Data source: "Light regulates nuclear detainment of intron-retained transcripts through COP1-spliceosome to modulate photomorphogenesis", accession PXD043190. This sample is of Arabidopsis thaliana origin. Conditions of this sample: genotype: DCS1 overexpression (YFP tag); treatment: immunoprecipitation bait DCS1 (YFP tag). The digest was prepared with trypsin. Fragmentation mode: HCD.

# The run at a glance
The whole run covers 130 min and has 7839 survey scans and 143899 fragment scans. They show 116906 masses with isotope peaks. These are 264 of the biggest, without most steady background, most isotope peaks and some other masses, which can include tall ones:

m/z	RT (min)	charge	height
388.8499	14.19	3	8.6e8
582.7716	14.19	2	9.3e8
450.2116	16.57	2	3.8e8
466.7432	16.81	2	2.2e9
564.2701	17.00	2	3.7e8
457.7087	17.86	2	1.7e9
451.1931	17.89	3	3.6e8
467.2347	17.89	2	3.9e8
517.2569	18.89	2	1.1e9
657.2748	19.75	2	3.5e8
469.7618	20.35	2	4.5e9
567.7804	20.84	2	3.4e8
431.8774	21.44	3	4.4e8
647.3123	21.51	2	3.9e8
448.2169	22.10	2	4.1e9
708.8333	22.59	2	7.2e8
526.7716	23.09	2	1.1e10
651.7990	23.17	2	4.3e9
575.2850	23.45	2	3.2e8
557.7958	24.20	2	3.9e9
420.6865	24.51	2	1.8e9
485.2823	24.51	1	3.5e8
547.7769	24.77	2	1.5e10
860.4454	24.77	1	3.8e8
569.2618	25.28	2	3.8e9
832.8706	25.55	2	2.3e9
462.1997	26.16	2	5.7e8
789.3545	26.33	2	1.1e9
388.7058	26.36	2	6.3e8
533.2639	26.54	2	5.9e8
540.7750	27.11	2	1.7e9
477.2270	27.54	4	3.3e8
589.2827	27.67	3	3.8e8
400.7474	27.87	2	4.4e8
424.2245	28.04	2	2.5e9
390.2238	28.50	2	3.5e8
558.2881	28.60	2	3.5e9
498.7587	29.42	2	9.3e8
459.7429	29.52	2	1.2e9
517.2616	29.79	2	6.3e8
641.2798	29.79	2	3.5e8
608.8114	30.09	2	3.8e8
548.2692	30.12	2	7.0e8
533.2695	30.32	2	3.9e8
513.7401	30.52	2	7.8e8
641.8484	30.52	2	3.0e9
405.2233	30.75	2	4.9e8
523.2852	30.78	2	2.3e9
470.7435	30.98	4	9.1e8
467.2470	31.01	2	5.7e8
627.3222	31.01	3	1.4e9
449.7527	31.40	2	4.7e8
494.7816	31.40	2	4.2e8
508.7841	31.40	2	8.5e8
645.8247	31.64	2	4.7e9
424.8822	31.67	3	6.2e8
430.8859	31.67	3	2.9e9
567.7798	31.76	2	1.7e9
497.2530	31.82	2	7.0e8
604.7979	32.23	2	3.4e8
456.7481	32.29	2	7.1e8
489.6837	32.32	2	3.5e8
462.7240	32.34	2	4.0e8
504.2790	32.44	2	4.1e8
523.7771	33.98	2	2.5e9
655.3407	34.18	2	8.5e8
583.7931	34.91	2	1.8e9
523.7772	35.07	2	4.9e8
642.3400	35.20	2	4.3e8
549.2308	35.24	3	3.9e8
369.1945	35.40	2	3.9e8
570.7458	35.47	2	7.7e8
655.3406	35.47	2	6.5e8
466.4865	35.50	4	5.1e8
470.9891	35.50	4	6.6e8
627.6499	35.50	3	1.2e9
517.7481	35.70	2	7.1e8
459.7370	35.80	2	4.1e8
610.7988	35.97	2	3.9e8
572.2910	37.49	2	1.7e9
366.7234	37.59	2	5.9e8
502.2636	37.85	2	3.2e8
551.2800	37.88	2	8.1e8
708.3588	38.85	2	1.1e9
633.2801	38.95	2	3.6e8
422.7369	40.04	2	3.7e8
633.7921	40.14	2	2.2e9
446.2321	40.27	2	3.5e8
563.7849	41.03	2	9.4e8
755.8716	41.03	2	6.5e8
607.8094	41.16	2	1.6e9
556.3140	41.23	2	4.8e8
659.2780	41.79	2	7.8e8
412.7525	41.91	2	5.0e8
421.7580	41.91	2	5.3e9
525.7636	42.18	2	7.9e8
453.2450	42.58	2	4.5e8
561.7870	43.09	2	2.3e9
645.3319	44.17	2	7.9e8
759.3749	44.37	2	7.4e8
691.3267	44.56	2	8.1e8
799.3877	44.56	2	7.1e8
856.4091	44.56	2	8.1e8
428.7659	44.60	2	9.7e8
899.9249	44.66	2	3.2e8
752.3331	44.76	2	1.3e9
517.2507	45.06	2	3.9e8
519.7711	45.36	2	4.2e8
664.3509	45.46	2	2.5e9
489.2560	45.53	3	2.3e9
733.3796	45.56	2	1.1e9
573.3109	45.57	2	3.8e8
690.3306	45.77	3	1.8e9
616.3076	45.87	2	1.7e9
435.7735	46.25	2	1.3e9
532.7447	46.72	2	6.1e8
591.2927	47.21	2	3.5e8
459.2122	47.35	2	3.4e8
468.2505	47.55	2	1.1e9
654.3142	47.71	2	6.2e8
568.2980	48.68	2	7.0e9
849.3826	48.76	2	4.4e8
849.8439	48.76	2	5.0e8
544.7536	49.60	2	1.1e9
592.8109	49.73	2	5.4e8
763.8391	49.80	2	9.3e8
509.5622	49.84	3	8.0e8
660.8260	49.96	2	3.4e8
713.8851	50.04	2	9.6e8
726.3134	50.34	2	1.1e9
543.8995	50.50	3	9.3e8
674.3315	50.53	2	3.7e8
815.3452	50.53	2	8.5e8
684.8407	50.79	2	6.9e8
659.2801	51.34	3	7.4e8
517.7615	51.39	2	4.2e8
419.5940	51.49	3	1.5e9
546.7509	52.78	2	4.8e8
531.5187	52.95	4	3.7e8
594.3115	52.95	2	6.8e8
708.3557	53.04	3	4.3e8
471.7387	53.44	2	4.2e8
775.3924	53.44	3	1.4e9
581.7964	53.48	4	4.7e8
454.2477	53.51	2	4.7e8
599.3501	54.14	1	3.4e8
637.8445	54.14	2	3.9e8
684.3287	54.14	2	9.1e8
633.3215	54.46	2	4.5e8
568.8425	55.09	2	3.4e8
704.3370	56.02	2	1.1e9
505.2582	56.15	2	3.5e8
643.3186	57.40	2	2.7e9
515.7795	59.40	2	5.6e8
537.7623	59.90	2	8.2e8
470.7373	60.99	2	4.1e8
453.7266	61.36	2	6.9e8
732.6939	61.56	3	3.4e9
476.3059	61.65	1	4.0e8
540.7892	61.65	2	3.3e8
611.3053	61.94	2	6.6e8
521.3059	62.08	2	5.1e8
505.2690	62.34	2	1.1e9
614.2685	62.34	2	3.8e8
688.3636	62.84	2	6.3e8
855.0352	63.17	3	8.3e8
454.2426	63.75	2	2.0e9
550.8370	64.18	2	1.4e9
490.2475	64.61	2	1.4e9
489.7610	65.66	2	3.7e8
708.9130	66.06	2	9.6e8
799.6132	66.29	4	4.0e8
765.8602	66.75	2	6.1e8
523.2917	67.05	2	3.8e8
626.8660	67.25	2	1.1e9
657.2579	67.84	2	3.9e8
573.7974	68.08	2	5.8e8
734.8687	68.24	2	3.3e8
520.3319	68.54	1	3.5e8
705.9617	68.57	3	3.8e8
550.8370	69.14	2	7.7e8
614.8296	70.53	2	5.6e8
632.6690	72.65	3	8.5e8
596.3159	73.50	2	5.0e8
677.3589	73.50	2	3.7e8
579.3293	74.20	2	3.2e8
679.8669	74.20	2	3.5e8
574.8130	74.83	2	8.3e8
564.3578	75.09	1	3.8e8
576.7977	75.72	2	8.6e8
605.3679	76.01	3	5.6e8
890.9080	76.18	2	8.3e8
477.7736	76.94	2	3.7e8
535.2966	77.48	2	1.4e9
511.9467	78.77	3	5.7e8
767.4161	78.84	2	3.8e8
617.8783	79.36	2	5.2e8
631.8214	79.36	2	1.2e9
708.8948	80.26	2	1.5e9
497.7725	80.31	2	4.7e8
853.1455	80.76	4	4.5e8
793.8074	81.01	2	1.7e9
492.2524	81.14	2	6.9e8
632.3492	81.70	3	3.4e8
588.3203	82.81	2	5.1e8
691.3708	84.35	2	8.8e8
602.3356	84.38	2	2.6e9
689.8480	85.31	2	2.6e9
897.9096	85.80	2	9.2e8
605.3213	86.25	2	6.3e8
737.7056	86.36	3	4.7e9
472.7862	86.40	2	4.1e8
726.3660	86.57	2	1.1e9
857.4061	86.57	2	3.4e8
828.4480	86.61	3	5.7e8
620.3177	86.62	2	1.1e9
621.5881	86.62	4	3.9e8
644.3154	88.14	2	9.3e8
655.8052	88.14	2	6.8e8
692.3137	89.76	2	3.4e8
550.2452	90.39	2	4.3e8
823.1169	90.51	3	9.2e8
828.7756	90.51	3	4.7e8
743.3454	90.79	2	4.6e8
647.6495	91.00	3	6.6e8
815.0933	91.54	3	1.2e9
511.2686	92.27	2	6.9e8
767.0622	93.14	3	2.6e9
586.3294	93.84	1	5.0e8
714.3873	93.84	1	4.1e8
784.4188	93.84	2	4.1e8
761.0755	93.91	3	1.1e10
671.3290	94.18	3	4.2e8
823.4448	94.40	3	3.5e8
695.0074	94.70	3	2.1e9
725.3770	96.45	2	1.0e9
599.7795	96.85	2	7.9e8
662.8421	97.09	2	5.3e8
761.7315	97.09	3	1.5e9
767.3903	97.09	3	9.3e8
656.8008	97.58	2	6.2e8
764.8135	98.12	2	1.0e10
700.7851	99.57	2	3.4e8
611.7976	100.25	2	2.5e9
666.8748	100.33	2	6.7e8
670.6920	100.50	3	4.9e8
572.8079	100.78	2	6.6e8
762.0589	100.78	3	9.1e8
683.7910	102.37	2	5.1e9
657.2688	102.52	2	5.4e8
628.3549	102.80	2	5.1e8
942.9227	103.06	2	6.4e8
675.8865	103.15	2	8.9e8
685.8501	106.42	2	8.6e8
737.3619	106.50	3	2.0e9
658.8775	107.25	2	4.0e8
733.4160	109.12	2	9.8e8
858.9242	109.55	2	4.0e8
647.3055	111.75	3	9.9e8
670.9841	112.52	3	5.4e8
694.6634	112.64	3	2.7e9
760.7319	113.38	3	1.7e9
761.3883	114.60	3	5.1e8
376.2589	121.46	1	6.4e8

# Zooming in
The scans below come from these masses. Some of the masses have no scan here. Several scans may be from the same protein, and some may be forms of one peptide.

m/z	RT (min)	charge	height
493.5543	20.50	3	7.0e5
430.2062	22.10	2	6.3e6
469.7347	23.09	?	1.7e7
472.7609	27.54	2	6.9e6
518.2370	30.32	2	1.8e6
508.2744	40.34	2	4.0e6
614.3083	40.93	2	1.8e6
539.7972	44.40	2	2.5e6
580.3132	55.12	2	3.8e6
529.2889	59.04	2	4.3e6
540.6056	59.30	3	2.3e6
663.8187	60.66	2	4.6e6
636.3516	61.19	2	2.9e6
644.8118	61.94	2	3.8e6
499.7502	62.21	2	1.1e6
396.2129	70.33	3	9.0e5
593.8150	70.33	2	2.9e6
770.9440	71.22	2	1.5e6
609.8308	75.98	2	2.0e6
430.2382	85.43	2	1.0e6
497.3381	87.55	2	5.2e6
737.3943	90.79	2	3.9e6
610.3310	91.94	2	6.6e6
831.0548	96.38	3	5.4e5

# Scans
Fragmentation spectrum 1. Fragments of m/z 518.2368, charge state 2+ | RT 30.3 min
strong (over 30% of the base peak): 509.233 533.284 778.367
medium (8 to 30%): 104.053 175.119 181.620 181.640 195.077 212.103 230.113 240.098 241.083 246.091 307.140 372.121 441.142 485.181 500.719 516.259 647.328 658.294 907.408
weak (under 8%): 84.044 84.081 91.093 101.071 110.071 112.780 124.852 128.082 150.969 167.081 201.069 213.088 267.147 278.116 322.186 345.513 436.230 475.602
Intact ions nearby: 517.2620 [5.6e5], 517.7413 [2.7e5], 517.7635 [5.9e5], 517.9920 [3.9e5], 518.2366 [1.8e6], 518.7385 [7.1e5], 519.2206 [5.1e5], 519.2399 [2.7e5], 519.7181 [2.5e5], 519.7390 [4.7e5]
Fragment ions: {"175.119": "y1", "322.186": "y2", "436.230": "y3", "533.284": "y4", "267.147": "y4^2", "647.328": "y5", "778.367": "y6", "907.408": "y7", "516.259": "y4-NH3", "240.098": "b2-H2O", "241.083": "b2-NH3", "372.121": "b3-NH3", "485.181": "b4-H2O", "101.071": "a1", "230.113": "a2", "509.233": "precursor-H2O^2", "212.103": "int. NP", "246.091": "int. MN", "84.044": "imm E-H2O", "104.053": "imm M"}
ID: QEMNPNFR
Chance of being right: 99%
Protein: DNA-directed RNA polymerase subunit beta'' (rpoC2, P56764)

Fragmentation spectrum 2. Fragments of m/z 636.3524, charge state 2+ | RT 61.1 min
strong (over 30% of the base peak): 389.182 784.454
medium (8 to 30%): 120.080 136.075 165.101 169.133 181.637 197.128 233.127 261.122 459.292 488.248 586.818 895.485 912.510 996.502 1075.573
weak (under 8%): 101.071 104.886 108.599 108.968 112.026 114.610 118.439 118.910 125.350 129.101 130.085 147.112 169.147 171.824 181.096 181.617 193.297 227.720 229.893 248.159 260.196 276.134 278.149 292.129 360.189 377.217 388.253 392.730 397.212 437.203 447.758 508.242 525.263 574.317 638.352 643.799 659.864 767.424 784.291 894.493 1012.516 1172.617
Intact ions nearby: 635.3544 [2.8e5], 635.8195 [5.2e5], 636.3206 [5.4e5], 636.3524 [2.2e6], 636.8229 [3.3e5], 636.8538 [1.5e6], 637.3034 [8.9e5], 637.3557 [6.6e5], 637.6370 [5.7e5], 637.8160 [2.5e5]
Fragment ions: {"147.112": "y1", "260.196": "y2", "388.253": "y3", "459.292": "y4", "574.317": "y5", "784.454": "y7", "392.730": "y7^2", "912.510": "y8", "1075.573": "y9", "1172.617": "y10", "586.818": "y10^2", "197.128": "b2", "360.189": "b3", "488.248": "b4", "129.101": "y1-H2O", "130.085": "y1-NH3", "767.424": "y7-NH3", "894.493": "y8-H2O", "895.485": "y8-NH3", "447.758": "y8-H2O^2", "169.133": "a2", "233.127": "int. PY-CO", "261.122": "int. PY", "292.129": "int. YQ", "389.182": "int. PYQ", "525.263": "int. PIDAQ", "638.352": "int. PIDAQL", "101.071": "imm Q", "136.075": "imm Y"}
ID: VPYQPIDAQLK
Chance of being right: 99%
Protein: Tripeptidyl-peptidase 2 (TPP2, F4JVN6)

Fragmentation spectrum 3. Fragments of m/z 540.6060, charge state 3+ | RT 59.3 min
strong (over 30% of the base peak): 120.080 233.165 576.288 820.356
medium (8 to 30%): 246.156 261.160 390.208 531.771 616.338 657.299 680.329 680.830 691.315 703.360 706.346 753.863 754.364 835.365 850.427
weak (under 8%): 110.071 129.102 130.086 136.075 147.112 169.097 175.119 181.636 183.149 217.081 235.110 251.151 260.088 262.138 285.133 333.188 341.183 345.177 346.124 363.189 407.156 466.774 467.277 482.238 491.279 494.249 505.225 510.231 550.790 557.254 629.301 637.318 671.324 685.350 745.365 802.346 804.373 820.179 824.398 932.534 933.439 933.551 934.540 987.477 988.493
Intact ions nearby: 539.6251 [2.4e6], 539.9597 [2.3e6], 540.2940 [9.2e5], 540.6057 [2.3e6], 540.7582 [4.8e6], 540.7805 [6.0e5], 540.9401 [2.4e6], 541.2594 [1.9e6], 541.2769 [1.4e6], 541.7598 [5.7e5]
Fragment ions: {"147.112": "y1", "262.138": "y2", "363.189": "y3", "491.279": "y4", "703.360": "y6", "850.427": "y7", "987.477": "y8", "494.249": "y8^2", "550.790": "y9^2", "680.329": "y12^2", "753.863": "y13^2", "261.160": "b2", "129.102": "y1-H2O", "130.086": "y1-NH3", "345.177": "y3-H2O", "685.350": "y6-H2O", "671.324": "b12-NH3^2", "233.165": "a2", "217.081": "int. TD", "251.151": "int. IH", "260.088": "int. SGD", "285.133": "int. HF", "341.183": "int. PDK", "407.156": "int. FSGD", "557.254": "int. PDKTD", "110.071": "imm H", "120.080": "imm F", "680.830": "y12^2 iso1", "754.364": "y13^2 iso1"}
ID: IFSGDIHFPDKTDK
Chance of being right: 99%
Protein: DNA-directed RNA polymerase subunit beta'' (rpoC2, P56764)
Probable second peptide in the scan: FIEDWGSAR, 2+, precursor 540.76. Ions: y1 175.119, y2 246.156, y3 333.188, y4 390.208, b4 505.225, y5 576.288, y6 691.315, y7 820.356, b7 835.365, y8 933.439

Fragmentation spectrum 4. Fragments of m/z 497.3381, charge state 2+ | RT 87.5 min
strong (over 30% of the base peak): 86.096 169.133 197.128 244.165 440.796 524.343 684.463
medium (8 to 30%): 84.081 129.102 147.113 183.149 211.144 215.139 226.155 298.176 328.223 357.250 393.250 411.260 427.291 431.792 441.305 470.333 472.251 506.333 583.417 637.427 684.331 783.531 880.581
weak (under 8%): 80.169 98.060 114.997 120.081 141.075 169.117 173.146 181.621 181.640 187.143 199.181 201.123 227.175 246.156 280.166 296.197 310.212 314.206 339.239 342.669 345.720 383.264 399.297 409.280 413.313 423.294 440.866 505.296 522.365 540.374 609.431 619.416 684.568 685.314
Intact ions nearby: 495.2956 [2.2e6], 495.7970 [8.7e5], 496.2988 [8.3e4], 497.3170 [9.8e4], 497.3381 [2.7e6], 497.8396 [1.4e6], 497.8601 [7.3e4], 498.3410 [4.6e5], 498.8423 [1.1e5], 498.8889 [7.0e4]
Fragment ions: {"147.113": "y1", "244.165": "y2", "357.250": "y3", "470.333": "y4", "583.417": "y5", "684.463": "y6", "783.531": "y7", "880.581": "y8", "440.796": "y8^2", "211.144": "b2", "310.212": "b3", "411.260": "b4", "524.343": "b5", "637.427": "b6", "129.102": "y1-H2O", "226.155": "y2-H2O", "339.239": "y3-H2O", "383.264": "y7-H2O^2", "431.792": "y8-H2O^2", "393.250": "b4-H2O", "506.333": "b5-H2O", "619.416": "b6-H2O", "183.149": "a2", "609.431": "a6", "169.133": "int. PV-CO", "187.143": "int. TI-CO", "197.128": "int. PV", "199.181": "int. II-CO", "201.123": "int. VT", "215.139": "int. TI", "227.175": "int. II", "280.166": "int. PVT-H2O", "296.197": "int. VTI-H2O", "298.176": "int. PVT", "314.206": "int. VTI", "328.223": "int. TII", "427.291": "int. VTII", "441.305": "int. TIII", "84.081": "imm K-NH3", "86.096": "imm L/I"}
ID: IPVTIIIPK
Chance of being right: 99%
Protein: Tripeptidyl-peptidase 2 (TPP2, F4JVN6)

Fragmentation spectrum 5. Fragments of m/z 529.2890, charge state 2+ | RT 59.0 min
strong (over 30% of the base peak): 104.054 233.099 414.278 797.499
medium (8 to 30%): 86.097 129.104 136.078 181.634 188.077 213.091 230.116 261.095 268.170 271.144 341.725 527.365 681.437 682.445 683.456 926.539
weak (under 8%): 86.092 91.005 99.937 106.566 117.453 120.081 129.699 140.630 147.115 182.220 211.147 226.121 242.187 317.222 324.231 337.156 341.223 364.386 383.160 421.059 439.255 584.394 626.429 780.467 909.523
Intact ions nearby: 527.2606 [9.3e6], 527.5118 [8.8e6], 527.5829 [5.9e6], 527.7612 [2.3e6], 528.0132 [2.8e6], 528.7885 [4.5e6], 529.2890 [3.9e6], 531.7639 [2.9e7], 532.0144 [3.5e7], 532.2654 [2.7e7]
Fragment ions: {"147.115": "y1", "317.222": "y3", "414.278": "y4", "527.365": "y5", "626.429": "y6", "683.456": "y7", "797.499": "y8", "926.539": "y9", "261.095": "b2", "129.104": "y1-H2O", "780.467": "y8-NH3", "909.523": "y9-NH3", "233.099": "a2", "211.147": "int. IP", "268.170": "int. IPG", "271.144": "int. NGV", "86.097": "imm L/I", "104.054": "imm M"}
ID: MENGVIPGIK
Chance of being right: 99%
Protein: Fructose-bisphosphate aldolase 5, cytosolic (FBA5, O65581) (or a close relative)

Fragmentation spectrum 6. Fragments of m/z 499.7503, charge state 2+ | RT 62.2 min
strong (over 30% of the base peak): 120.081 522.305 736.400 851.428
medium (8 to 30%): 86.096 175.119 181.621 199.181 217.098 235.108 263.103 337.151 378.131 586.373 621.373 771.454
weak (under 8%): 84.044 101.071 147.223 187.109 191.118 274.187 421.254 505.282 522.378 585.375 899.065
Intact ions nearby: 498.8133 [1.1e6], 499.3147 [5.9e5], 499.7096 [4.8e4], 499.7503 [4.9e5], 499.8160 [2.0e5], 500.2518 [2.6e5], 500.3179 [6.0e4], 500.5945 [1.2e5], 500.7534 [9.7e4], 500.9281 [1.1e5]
Fragment ions: {"175.119": "y1", "274.187": "y2", "421.254": "y3", "522.305": "y4", "621.373": "y5", "736.400": "y6", "851.428": "y7", "263.103": "b2", "378.131": "b3", "505.282": "y4-NH3", "235.108": "a2", "120.081": "imm F"}
ID: FDDVTFVR
Chance of being right: 99%
Protein: Uncharacterized protein T13M11.2 (T13M11.2, Q9SYA2)

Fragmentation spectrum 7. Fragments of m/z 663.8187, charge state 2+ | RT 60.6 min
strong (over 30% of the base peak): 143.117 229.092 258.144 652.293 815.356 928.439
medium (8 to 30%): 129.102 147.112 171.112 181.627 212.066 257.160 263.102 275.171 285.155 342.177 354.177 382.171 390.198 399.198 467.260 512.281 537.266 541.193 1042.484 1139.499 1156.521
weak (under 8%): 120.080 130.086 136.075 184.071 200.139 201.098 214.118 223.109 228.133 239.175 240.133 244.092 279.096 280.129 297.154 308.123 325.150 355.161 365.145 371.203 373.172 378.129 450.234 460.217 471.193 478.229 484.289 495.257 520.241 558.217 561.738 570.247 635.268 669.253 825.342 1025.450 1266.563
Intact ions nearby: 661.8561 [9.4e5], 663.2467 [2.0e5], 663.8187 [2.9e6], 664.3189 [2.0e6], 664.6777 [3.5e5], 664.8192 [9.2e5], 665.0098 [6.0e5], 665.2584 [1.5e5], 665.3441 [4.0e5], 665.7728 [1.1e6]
Fragment ions: {"147.112": "y1", "275.171": "y2", "390.198": "y3", "537.266": "y4", "652.293": "y5", "815.356": "y6", "928.439": "y7", "1042.484": "y8", "1156.521": "y9", "171.112": "b2", "285.155": "b3", "399.198": "b4", "512.281": "b5", "129.102": "y1-H2O", "130.086": "y1-NH3", "258.144": "y2-NH3", "373.172": "y3-NH3", "520.241": "y4-NH3", "635.268": "y5-NH3", "1025.450": "y8-NH3", "1139.499": "y9-NH3", "382.171": "b4-NH3", "495.257": "b5-NH3", "143.117": "a2", "257.160": "a3", "371.203": "a4", "484.289": "a5", "200.139": "int. NL-CO", "201.098": "int. NN-CO", "214.118": "int. VN", "228.133": "int. NL", "229.092": "int. NN", "244.092": "int. DQ", "263.102": "int. DF", "279.096": "int. YD", "342.177": "int. NNL", "378.129": "int. DFD", "541.193": "int. YDFD", "120.080": "imm F", "136.075": "imm Y"}
ID: AVNNLYDFDQK
Chance of being right: 99%
Protein: Tripeptidyl-peptidase 2 (TPP2, F4JVN6)

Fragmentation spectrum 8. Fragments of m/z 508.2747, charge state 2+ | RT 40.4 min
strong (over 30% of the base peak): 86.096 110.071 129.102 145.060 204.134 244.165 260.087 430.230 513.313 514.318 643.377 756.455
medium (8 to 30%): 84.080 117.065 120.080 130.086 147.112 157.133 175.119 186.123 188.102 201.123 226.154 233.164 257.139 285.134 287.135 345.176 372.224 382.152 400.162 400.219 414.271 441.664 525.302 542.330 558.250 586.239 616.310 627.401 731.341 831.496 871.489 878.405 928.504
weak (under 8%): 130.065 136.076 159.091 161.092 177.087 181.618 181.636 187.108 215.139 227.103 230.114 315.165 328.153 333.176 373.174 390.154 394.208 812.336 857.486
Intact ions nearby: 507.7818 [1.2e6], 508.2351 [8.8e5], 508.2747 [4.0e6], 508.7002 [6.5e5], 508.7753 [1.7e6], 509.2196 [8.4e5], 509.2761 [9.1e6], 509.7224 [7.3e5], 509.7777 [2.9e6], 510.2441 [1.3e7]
Fragment ions: {"147.112": "y1", "244.165": "y2", "414.271": "y4", "542.330": "y5", "643.377": "y6", "756.455": "y7", "871.489": "y8", "928.504": "y9", "145.060": "b2", "260.087": "b3", "373.174": "b4", "129.102": "y1-H2O", "130.086": "y1-NH3", "226.154": "y2-H2O", "525.302": "y5-NH3", "117.065": "a2", "345.176": "a4", "215.139": "int. IT", "230.114": "int. TQ", "287.135": "int. TQG", "400.219": "int. ITQG", "84.080": "imm K-NH3", "86.096": "imm L/I"}
ID: SGDITQGLPK
Chance of being right: 99%
Protein: DNA-directed RNA polymerase subunit beta'' (rpoC2, P56764)

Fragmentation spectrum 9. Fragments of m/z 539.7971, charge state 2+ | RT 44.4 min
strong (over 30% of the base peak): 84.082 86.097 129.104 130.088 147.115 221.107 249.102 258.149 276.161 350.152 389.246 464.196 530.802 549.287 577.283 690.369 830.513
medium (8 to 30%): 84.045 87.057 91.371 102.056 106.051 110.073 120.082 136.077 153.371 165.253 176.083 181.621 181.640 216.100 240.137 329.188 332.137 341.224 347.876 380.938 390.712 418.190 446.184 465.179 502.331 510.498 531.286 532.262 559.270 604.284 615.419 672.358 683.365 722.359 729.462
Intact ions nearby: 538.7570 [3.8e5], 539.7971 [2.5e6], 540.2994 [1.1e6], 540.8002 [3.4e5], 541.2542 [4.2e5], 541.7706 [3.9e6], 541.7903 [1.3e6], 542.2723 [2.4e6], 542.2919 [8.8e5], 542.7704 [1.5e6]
Fragment ions: {"147.115": "y1", "276.161": "y2", "389.246": "y3", "502.331": "y4", "615.419": "y5", "729.462": "y6", "830.513": "y7", "249.102": "b2", "350.152": "b3", "464.196": "b4", "577.283": "b5", "690.369": "b6", "129.104": "y1-H2O", "130.088": "y1-NH3", "258.149": "y2-H2O", "332.137": "b3-H2O", "446.184": "b4-H2O", "559.270": "b5-H2O", "672.358": "b6-H2O", "84.045": "a1", "221.107": "a2", "549.287": "a5", "530.802": "precursor-H2O^2", "216.100": "int. TN", "329.188": "int. TNI", "341.224": "int. NII", "84.082": "imm K-NH3", "86.097": "imm L/I", "87.057": "imm N", "102.056": "imm E", "110.073": "imm H"}
ID: (-17.03)-QHTNIILEK
Chance of being right: 99%
Protein: DNA-directed RNA polymerase subunit beta'' (rpoC2, P56764)

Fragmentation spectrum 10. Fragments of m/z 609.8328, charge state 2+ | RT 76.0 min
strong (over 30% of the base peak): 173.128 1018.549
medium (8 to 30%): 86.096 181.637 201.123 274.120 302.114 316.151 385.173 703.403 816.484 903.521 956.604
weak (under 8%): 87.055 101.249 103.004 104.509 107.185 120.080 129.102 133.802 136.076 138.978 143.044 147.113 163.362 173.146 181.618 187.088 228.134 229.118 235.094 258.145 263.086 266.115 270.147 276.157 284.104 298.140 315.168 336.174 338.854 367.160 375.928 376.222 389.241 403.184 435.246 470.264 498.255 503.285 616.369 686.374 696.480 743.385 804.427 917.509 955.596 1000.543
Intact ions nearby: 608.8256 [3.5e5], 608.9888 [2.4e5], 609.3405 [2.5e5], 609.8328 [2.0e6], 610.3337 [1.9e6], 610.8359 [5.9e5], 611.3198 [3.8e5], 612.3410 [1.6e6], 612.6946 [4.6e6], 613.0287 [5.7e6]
Fragment ions: {"147.113": "y1", "276.157": "y2", "389.241": "y3", "503.285": "y4", "616.369": "y5", "703.403": "y6", "816.484": "y7", "903.521": "y8", "1018.549": "y9", "201.123": "b2", "316.151": "b3", "403.184": "b4", "129.102": "y1-H2O", "258.145": "y2-H2O", "686.374": "y6-NH3", "1000.543": "y9-H2O", "298.140": "b3-H2O", "385.173": "b4-H2O", "498.255": "b5-H2O", "173.128": "a2", "228.134": "int. LN", "229.118": "int. ID", "315.168": "int. SLN", "470.264": "int. LNLE", "86.096": "imm L/I", "87.055": "imm N"}
ID: SIDSISLNLEK
Chance of being right: 99%
Protein: DNA-directed RNA polymerase subunit beta'' (rpoC2, P56764)

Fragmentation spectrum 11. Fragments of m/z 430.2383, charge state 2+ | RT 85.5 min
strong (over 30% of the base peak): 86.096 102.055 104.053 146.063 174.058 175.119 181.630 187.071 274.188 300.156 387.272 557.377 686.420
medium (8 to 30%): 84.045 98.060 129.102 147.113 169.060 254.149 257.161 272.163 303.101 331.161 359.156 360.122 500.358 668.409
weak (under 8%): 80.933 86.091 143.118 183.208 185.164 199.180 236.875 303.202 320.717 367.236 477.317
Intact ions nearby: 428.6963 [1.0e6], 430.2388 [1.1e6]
Fragment ions: {"175.119": "y1", "274.188": "y2", "387.272": "y3", "500.358": "y4", "557.377": "y5", "686.420": "y6", "174.058": "b1", "303.101": "b2", "360.122": "b3", "257.161": "y2-NH3", "668.409": "y6-H2O", "146.063": "a1", "169.060": "int. EG-H2O", "187.071": "int. EG", "300.156": "int. EGI", "84.045": "imm E-H2O", "86.096": "imm L/I", "102.055": "imm E", "104.053": "imm M"}
ID: (+42.01)-MEGIIVR
Chance of being right: 99%
Protein: OVARIAN TUMOR DOMAIN-containing deubiquitinating enzyme 2 (OTU2, Q9LPT6)

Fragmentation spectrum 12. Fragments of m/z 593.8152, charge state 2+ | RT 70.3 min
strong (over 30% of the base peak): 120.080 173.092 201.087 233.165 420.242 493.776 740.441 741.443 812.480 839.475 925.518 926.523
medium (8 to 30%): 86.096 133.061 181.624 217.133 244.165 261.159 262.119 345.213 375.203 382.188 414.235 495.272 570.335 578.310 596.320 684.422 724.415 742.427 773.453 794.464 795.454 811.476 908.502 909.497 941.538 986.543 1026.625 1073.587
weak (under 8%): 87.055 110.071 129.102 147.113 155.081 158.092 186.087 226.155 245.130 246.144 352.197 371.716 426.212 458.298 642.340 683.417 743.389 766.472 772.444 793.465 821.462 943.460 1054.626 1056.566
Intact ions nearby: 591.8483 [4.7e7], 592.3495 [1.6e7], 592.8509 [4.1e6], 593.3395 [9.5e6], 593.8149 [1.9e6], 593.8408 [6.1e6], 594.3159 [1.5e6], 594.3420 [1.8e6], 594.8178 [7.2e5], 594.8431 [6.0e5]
Fragment ions: {"147.113": "y1", "244.165": "y2", "345.213": "y3", "458.298": "y4", "742.427": "y6", "371.716": "y6^2", "839.475": "y7", "420.242": "y7^2", "986.543": "y8", "493.776": "y8^2", "201.087": "b2", "943.460": "b8", "129.102": "y1-H2O", "226.155": "y2-H2O", "724.415": "y6-H2O", "821.462": "y7-H2O", "173.092": "a2", "217.133": "int. FP-CO", "245.130": "int. FP", "352.197": "int. HIT", "382.188": "int. PFH", "495.272": "int. PFHI", "596.320": "int. PFHIT", "86.096": "imm L/I", "110.071": "imm H", "120.080": "imm F"}
ID: AEFPFHITPK
Chance of being right: 99%
Protein: Acyl-coenzyme A oxidase 4, peroxisomal (ACX4, Q96329)

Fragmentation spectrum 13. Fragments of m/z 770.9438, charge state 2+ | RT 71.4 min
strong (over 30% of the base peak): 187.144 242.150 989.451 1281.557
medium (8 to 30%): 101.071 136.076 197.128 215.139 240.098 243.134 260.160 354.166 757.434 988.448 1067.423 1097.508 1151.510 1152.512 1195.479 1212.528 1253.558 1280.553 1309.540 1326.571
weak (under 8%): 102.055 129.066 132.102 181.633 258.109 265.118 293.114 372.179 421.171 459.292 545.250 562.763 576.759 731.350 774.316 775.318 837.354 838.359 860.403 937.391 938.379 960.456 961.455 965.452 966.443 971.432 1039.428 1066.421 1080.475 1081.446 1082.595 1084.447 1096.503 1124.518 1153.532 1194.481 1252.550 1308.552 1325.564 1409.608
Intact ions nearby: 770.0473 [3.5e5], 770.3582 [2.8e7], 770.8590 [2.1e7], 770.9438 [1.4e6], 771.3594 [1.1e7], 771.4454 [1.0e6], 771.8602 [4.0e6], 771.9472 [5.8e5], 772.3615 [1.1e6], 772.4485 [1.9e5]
Fragment ions: -
ID: no peptide assigned

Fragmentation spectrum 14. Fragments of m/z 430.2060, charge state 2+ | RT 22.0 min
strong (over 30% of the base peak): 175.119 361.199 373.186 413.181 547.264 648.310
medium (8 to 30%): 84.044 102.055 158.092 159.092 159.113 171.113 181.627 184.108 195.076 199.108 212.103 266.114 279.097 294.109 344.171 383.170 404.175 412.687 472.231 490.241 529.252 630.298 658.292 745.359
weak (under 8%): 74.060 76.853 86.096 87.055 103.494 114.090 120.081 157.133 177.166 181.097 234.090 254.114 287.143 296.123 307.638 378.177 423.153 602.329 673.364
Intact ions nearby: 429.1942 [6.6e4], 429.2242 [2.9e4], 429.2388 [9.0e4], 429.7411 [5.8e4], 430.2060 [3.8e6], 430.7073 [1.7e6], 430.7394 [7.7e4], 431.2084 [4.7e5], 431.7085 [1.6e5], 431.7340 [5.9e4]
Fragment ions: {"175.119": "y1", "361.199": "y2", "490.241": "y3", "547.264": "y4", "648.310": "y5", "745.359": "y6", "373.186": "y6^2", "212.103": "b2", "158.092": "y1-NH3", "344.171": "y2-NH3", "472.231": "y3-H2O", "529.252": "y4-H2O", "630.298": "y5-H2O", "195.076": "b2-NH3", "296.123": "b3-NH3", "87.055": "a1", "184.108": "a2", "171.113": "int. PT-CO", "181.097": "int. PT-H2O", "199.108": "int. PT", "74.060": "imm T", "84.044": "imm E-H2O", "102.055": "imm E", "159.092": "imm W"}
ID: NPTGEWR
Chance of being right: 99%
Protein: Tripeptidyl-peptidase 2 (TPP2, F4JVN6)

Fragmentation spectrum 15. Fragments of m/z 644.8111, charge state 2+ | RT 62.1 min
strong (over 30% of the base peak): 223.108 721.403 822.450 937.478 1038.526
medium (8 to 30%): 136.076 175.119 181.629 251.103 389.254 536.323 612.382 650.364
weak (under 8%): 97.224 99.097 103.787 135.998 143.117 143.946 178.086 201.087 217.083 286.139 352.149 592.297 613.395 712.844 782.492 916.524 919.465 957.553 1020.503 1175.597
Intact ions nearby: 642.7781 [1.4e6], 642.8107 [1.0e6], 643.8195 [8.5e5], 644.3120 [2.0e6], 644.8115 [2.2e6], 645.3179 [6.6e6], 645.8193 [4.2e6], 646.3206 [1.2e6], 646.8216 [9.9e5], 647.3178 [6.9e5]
Fragment ions: {"175.119": "y1", "389.254": "y3", "536.323": "y4", "650.364": "y5", "721.403": "y6", "822.450": "y7", "937.478": "y8", "1038.526": "y9", "251.103": "b2", "352.149": "b3", "919.465": "y8-H2O", "592.297": "y10-H2O^2", "223.108": "a2", "217.083": "int. TD", "136.076": "imm Y"}
ID: SYTDTANFTLR
Chance of being right: 99%
Protein: OVARIAN TUMOR DOMAIN-containing deubiquitinating enzyme 2 (OTU2, Q9LPT6)

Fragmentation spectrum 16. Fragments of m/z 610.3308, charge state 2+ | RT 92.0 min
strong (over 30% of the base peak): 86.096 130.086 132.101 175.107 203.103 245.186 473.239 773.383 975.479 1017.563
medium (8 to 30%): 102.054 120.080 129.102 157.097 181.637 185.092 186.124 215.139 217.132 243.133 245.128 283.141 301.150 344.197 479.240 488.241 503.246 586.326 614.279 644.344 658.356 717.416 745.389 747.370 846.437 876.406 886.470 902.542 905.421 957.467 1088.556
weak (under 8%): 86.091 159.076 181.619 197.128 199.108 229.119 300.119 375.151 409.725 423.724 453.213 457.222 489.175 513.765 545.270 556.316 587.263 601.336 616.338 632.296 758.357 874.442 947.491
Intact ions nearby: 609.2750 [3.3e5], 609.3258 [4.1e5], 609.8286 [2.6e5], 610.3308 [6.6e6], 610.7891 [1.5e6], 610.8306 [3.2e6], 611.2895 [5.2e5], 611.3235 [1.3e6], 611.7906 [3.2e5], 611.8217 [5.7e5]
Fragment ions: {"132.101": "y1", "245.186": "y2", "717.416": "y6", "902.542": "y8", "1017.563": "y9", "203.103": "b2", "375.151": "b4", "503.246": "b5", "747.370": "b7", "846.437": "b8", "423.724": "b8^2", "975.479": "b9", "488.241": "b9^2", "1088.556": "b10", "185.092": "b2-H2O", "300.119": "b3-H2O", "957.467": "b9-H2O", "479.240": "b9-H2O^2", "175.107": "a2", "601.336": "precursor-H2O^2", "186.124": "int. GK", "215.139": "int. EL-CO", "217.132": "int. PF-CO", "229.119": "int. VE", "243.133": "int. EL", "245.128": "int. PF", "301.150": "int. DGK", "344.197": "int. PFV", "473.239": "int. PFVE", "586.326": "int. PFVEL", "86.096": "imm L/I", "102.054": "imm E", "120.080": "imm F"}
ID: TTDGKPFVELL
Chance of being right: 99%
Protein: Fructose-bisphosphate aldolase 5, cytosolic (FBA5, O65581)

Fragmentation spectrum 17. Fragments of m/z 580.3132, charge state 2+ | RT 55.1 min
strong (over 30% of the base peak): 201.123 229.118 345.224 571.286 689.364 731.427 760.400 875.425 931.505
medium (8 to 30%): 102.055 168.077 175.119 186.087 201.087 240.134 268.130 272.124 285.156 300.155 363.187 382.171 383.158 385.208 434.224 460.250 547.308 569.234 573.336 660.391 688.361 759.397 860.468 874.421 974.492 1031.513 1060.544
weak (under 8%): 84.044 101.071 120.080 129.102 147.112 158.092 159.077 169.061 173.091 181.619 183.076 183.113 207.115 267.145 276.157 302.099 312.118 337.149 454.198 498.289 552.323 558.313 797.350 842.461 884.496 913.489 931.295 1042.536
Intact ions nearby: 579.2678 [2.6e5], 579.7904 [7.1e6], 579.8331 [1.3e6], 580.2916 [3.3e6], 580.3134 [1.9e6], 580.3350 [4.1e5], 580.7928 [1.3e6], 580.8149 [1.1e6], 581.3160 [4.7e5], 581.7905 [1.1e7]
Fragment ions: {"147.112": "y1", "276.157": "y2", "363.187": "y3", "434.224": "y4", "547.308": "y5", "660.391": "y6", "731.427": "y7", "860.468": "y8", "931.505": "y9", "1060.544": "y10", "229.118": "b2", "300.155": "b3", "129.102": "y1-H2O", "842.461": "y8-H2O", "913.489": "y9-H2O", "1042.536": "y10-H2O", "201.123": "a2", "159.077": "int. AS", "173.091": "int. EA-CO", "183.076": "int. EA-H2O", "201.087": "int. EA", "272.124": "int. AEA", "385.208": "int. AEAL", "84.044": "imm E-H2O", "102.055": "imm E"}
ID: VEAEALLASEK
Chance of being right: 99%
Protein: Tripeptidyl-peptidase 2 (TPP2, F4JVN6)

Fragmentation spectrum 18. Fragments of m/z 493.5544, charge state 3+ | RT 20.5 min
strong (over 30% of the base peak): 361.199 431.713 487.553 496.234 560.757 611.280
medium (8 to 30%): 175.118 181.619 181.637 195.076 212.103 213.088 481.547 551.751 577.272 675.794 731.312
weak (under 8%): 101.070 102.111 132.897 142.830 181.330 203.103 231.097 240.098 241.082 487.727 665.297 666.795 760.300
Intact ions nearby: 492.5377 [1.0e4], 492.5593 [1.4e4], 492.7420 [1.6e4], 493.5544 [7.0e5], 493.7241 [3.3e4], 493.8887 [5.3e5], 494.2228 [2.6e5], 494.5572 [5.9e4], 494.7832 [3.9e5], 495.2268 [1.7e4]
Fragment ions: {"175.118": "y1", "361.199": "y2", "577.272": "y4", "431.713": "y6^2", "496.234": "y7^2", "560.757": "y8^2", "611.280": "y9^2", "675.794": "y10^2", "487.727": "y7-NH3^2", "551.751": "y8-H2O^2", "666.795": "y10-H2O^2", "240.098": "b2-H2O", "241.082": "b2-NH3", "101.070": "a1", "487.553": "precursor-H2O^3", "203.103": "int. ET-CO", "213.088": "int. ET-H2O", "231.097": "int. ET"}
ID: QETEEERSEWR
Chance of being right: 99%
Protein: Tripeptidyl-peptidase 2 (TPP2, F4JVN6)

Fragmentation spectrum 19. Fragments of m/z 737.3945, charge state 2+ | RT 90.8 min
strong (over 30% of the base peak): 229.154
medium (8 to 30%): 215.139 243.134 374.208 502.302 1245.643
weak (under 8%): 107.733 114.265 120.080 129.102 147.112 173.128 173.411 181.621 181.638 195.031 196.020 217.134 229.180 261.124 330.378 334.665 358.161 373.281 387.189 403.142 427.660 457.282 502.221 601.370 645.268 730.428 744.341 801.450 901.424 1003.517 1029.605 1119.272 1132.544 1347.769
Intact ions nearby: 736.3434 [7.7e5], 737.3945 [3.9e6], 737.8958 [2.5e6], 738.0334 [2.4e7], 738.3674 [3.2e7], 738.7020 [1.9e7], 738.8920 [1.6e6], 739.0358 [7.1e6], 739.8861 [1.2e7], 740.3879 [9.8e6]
Fragment ions: {"229.154": "y2", "1029.605": "y9", "243.134": "b2", "358.161": "b3", "645.268": "b6", "744.341": "b7", "1132.544": "b10", "1245.643": "b11", "215.139": "a2", "261.124": "int. PY", "374.208": "int. PYI", "387.189": "int. SAEV", "502.302": "int. KPYI"}
ID: LEDSAEVKPYIPL
Chance of being right: 99%
Protein: Tripeptidyl-peptidase 2 (TPP2, F4JVN6)

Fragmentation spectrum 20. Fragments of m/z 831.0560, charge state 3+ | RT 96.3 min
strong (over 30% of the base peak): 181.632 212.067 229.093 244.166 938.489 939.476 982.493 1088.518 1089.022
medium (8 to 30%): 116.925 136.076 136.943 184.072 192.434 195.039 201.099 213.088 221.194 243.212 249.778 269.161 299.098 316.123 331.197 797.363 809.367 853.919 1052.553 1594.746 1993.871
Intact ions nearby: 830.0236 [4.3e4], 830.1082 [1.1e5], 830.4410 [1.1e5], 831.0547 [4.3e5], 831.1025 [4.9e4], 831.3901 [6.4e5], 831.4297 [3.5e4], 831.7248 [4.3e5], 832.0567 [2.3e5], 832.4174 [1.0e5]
Fragment ions: {"244.166": "y2", "331.197": "y3", "938.489": "y8", "1052.553": "y9", "797.363": "y14^2", "853.919": "y15^2", "982.493": "y18^2", "1088.518": "y20^2", "229.093": "b2", "316.123": "b3", "212.067": "b2-NH3", "299.098": "b3-NH3", "201.099": "a2", "213.088": "int. PD", "136.076": "imm Y", "1089.022": "y20^2 iso1"}
ID: NNSPDSGLISADHMNPFYSISPK
Chance of being right: 90%
Protein: DNA-directed RNA polymerase subunit beta'' (rpoC2, P56764)

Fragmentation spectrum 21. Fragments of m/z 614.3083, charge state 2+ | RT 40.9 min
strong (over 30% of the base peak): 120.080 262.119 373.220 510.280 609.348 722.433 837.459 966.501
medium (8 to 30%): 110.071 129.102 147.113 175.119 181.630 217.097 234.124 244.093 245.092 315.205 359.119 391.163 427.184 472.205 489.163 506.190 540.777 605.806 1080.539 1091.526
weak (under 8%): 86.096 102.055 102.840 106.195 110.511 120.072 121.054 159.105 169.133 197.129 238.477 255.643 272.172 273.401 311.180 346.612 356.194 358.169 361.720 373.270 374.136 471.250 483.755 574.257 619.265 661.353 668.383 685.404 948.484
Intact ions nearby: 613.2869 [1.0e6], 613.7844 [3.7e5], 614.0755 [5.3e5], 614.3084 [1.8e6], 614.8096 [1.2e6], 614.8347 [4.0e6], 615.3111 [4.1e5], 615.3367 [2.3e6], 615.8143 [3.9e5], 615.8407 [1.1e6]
Fragment ions: {"175.119": "y1", "373.220": "y3", "510.280": "y4", "609.348": "y5", "722.433": "y6", "361.720": "y6^2", "837.459": "y7", "966.501": "y8", "483.755": "y8^2", "1080.539": "y9", "540.777": "y9^2", "262.119": "b2", "391.163": "b3", "506.190": "b4", "356.194": "y3-NH3", "948.484": "y8-H2O", "245.092": "b2-NH3", "374.136": "b3-NH3", "489.163": "b4-NH3", "234.124": "a2", "244.093": "int. NE", "359.119": "int. NED", "472.205": "int. NEDL", "86.096": "imm L/I", "102.055": "imm E", "110.071": "imm H", "120.080": "imm F"}
ID: FNEDLVHPTR
Chance of being right: 99%
Protein: DNA-directed RNA polymerase subunit beta'' (rpoC2, P56764)

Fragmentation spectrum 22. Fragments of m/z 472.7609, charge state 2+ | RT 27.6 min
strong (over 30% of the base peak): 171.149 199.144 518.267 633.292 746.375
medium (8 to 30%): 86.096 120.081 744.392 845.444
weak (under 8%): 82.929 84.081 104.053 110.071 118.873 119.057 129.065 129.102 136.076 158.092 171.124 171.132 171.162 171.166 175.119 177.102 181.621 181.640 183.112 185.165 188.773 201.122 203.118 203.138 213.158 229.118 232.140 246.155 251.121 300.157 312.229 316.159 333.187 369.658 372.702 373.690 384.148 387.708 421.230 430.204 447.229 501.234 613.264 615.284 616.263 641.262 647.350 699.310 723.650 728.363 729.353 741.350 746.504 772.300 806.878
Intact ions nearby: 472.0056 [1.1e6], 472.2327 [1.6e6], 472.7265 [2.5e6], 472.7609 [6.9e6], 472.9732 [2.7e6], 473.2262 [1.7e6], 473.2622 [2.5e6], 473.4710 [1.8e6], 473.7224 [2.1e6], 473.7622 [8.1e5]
Fragment ions: {"175.119": "y1", "232.140": "y2", "333.187": "y3", "447.229": "y4", "518.267": "y5", "633.292": "y6", "746.375": "y7", "373.690": "y7^2", "845.444": "y8", "199.144": "b2", "312.229": "b3", "158.092": "y1-NH3", "316.159": "y3-NH3", "430.204": "y4-NH3", "501.234": "y5-NH3", "251.121": "y5-NH3^2", "615.284": "y6-H2O", "616.263": "y6-NH3", "728.363": "y7-H2O", "729.353": "y7-NH3", "171.149": "a2", "185.165": "int. VL-CO", "201.122": "int. LD-CO", "213.158": "int. VL", "229.118": "int. LD", "300.157": "int. LDA", "86.096": "imm L/I"}
ID: VVLDANTGR
Chance of being right: 99%
Protein: Polyadenylate-binding protein RBP47C' (RBP47C', Q9SX80) (or a close relative)

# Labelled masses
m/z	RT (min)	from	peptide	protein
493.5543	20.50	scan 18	QETEEERSEWR	TPP2
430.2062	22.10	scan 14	NPTGEWR	TPP2
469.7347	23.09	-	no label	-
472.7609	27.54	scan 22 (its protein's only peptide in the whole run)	VVLDANTGR	RBP47C' (or a close relative) (rests on one peptide)
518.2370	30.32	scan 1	QEMNPNFR	rpoC2
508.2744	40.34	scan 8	SGDITQGLPK	rpoC2
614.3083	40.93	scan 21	FNEDLVHPTR	rpoC2
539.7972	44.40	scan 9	(-17.03)-QHTNIILEK	rpoC2
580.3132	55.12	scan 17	VEAEALLASEK	TPP2
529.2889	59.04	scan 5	MENGVIPGIK	FBA5 (or a close relative)
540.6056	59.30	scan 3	IFSGDIHFPDKTDK	rpoC2
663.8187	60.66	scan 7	AVNNLYDFDQK	TPP2
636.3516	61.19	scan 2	VPYQPIDAQLK	TPP2
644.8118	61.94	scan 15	SYTDTANFTLR	OTU2
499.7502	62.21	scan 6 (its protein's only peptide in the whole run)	FDDVTFVR	T13M11.2 (rests on one peptide)
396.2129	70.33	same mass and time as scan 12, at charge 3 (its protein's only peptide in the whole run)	AEFPFHITPK	ACX4 (rests on one peptide)
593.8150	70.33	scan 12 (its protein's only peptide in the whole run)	AEFPFHITPK	ACX4 (rests on one peptide)
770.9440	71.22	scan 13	no label	-
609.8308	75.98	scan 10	SIDSISLNLEK	rpoC2
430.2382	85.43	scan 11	(+42.01)-MEGIIVR	OTU2
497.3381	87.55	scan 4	IPVTIIIPK	TPP2
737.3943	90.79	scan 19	LEDSAEVKPYIPL	TPP2
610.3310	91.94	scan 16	TTDGKPFVELL	FBA5
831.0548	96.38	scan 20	NNSPDSGLISADHMNPFYSISPK	rpoC2

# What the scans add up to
- Scans 1, 3, 8, 9, 10, 20 and 21: 7 peptides of DNA-directed RNA polymerase subunit beta'' (rpoC2, P56764). These scans cover residues 113-120, 364-373, 720-733, 883-905, 1134-1143, 1152-1162 and 1333-1341 of its 1376 residues.
- Scans 2, 4, 7, 14, 17, 18 and 19: 7 peptides of Tripeptidyl-peptidase 2 (TPP2, F4JVN6). These scans cover residues 207-213, 250-260, 748-756, 893-903, 915-925, 951-963 and 1161-1171 of its 1380 residues.
- Scans 5 and 16: 2 peptides of Fructose-bisphosphate aldolase 5, cytosolic (FBA5, O65581). These scans cover residues 83-103 of its 358 residues. 1 of the peptides could also come from a close relative.
- Scans 11 and 15: 2 peptides of OVARIAN TUMOR DOMAIN-containing deubiquitinating enzyme 2 (OTU2, Q9LPT6). These scans cover residues 1-7 and 168-178 of its 208 residues.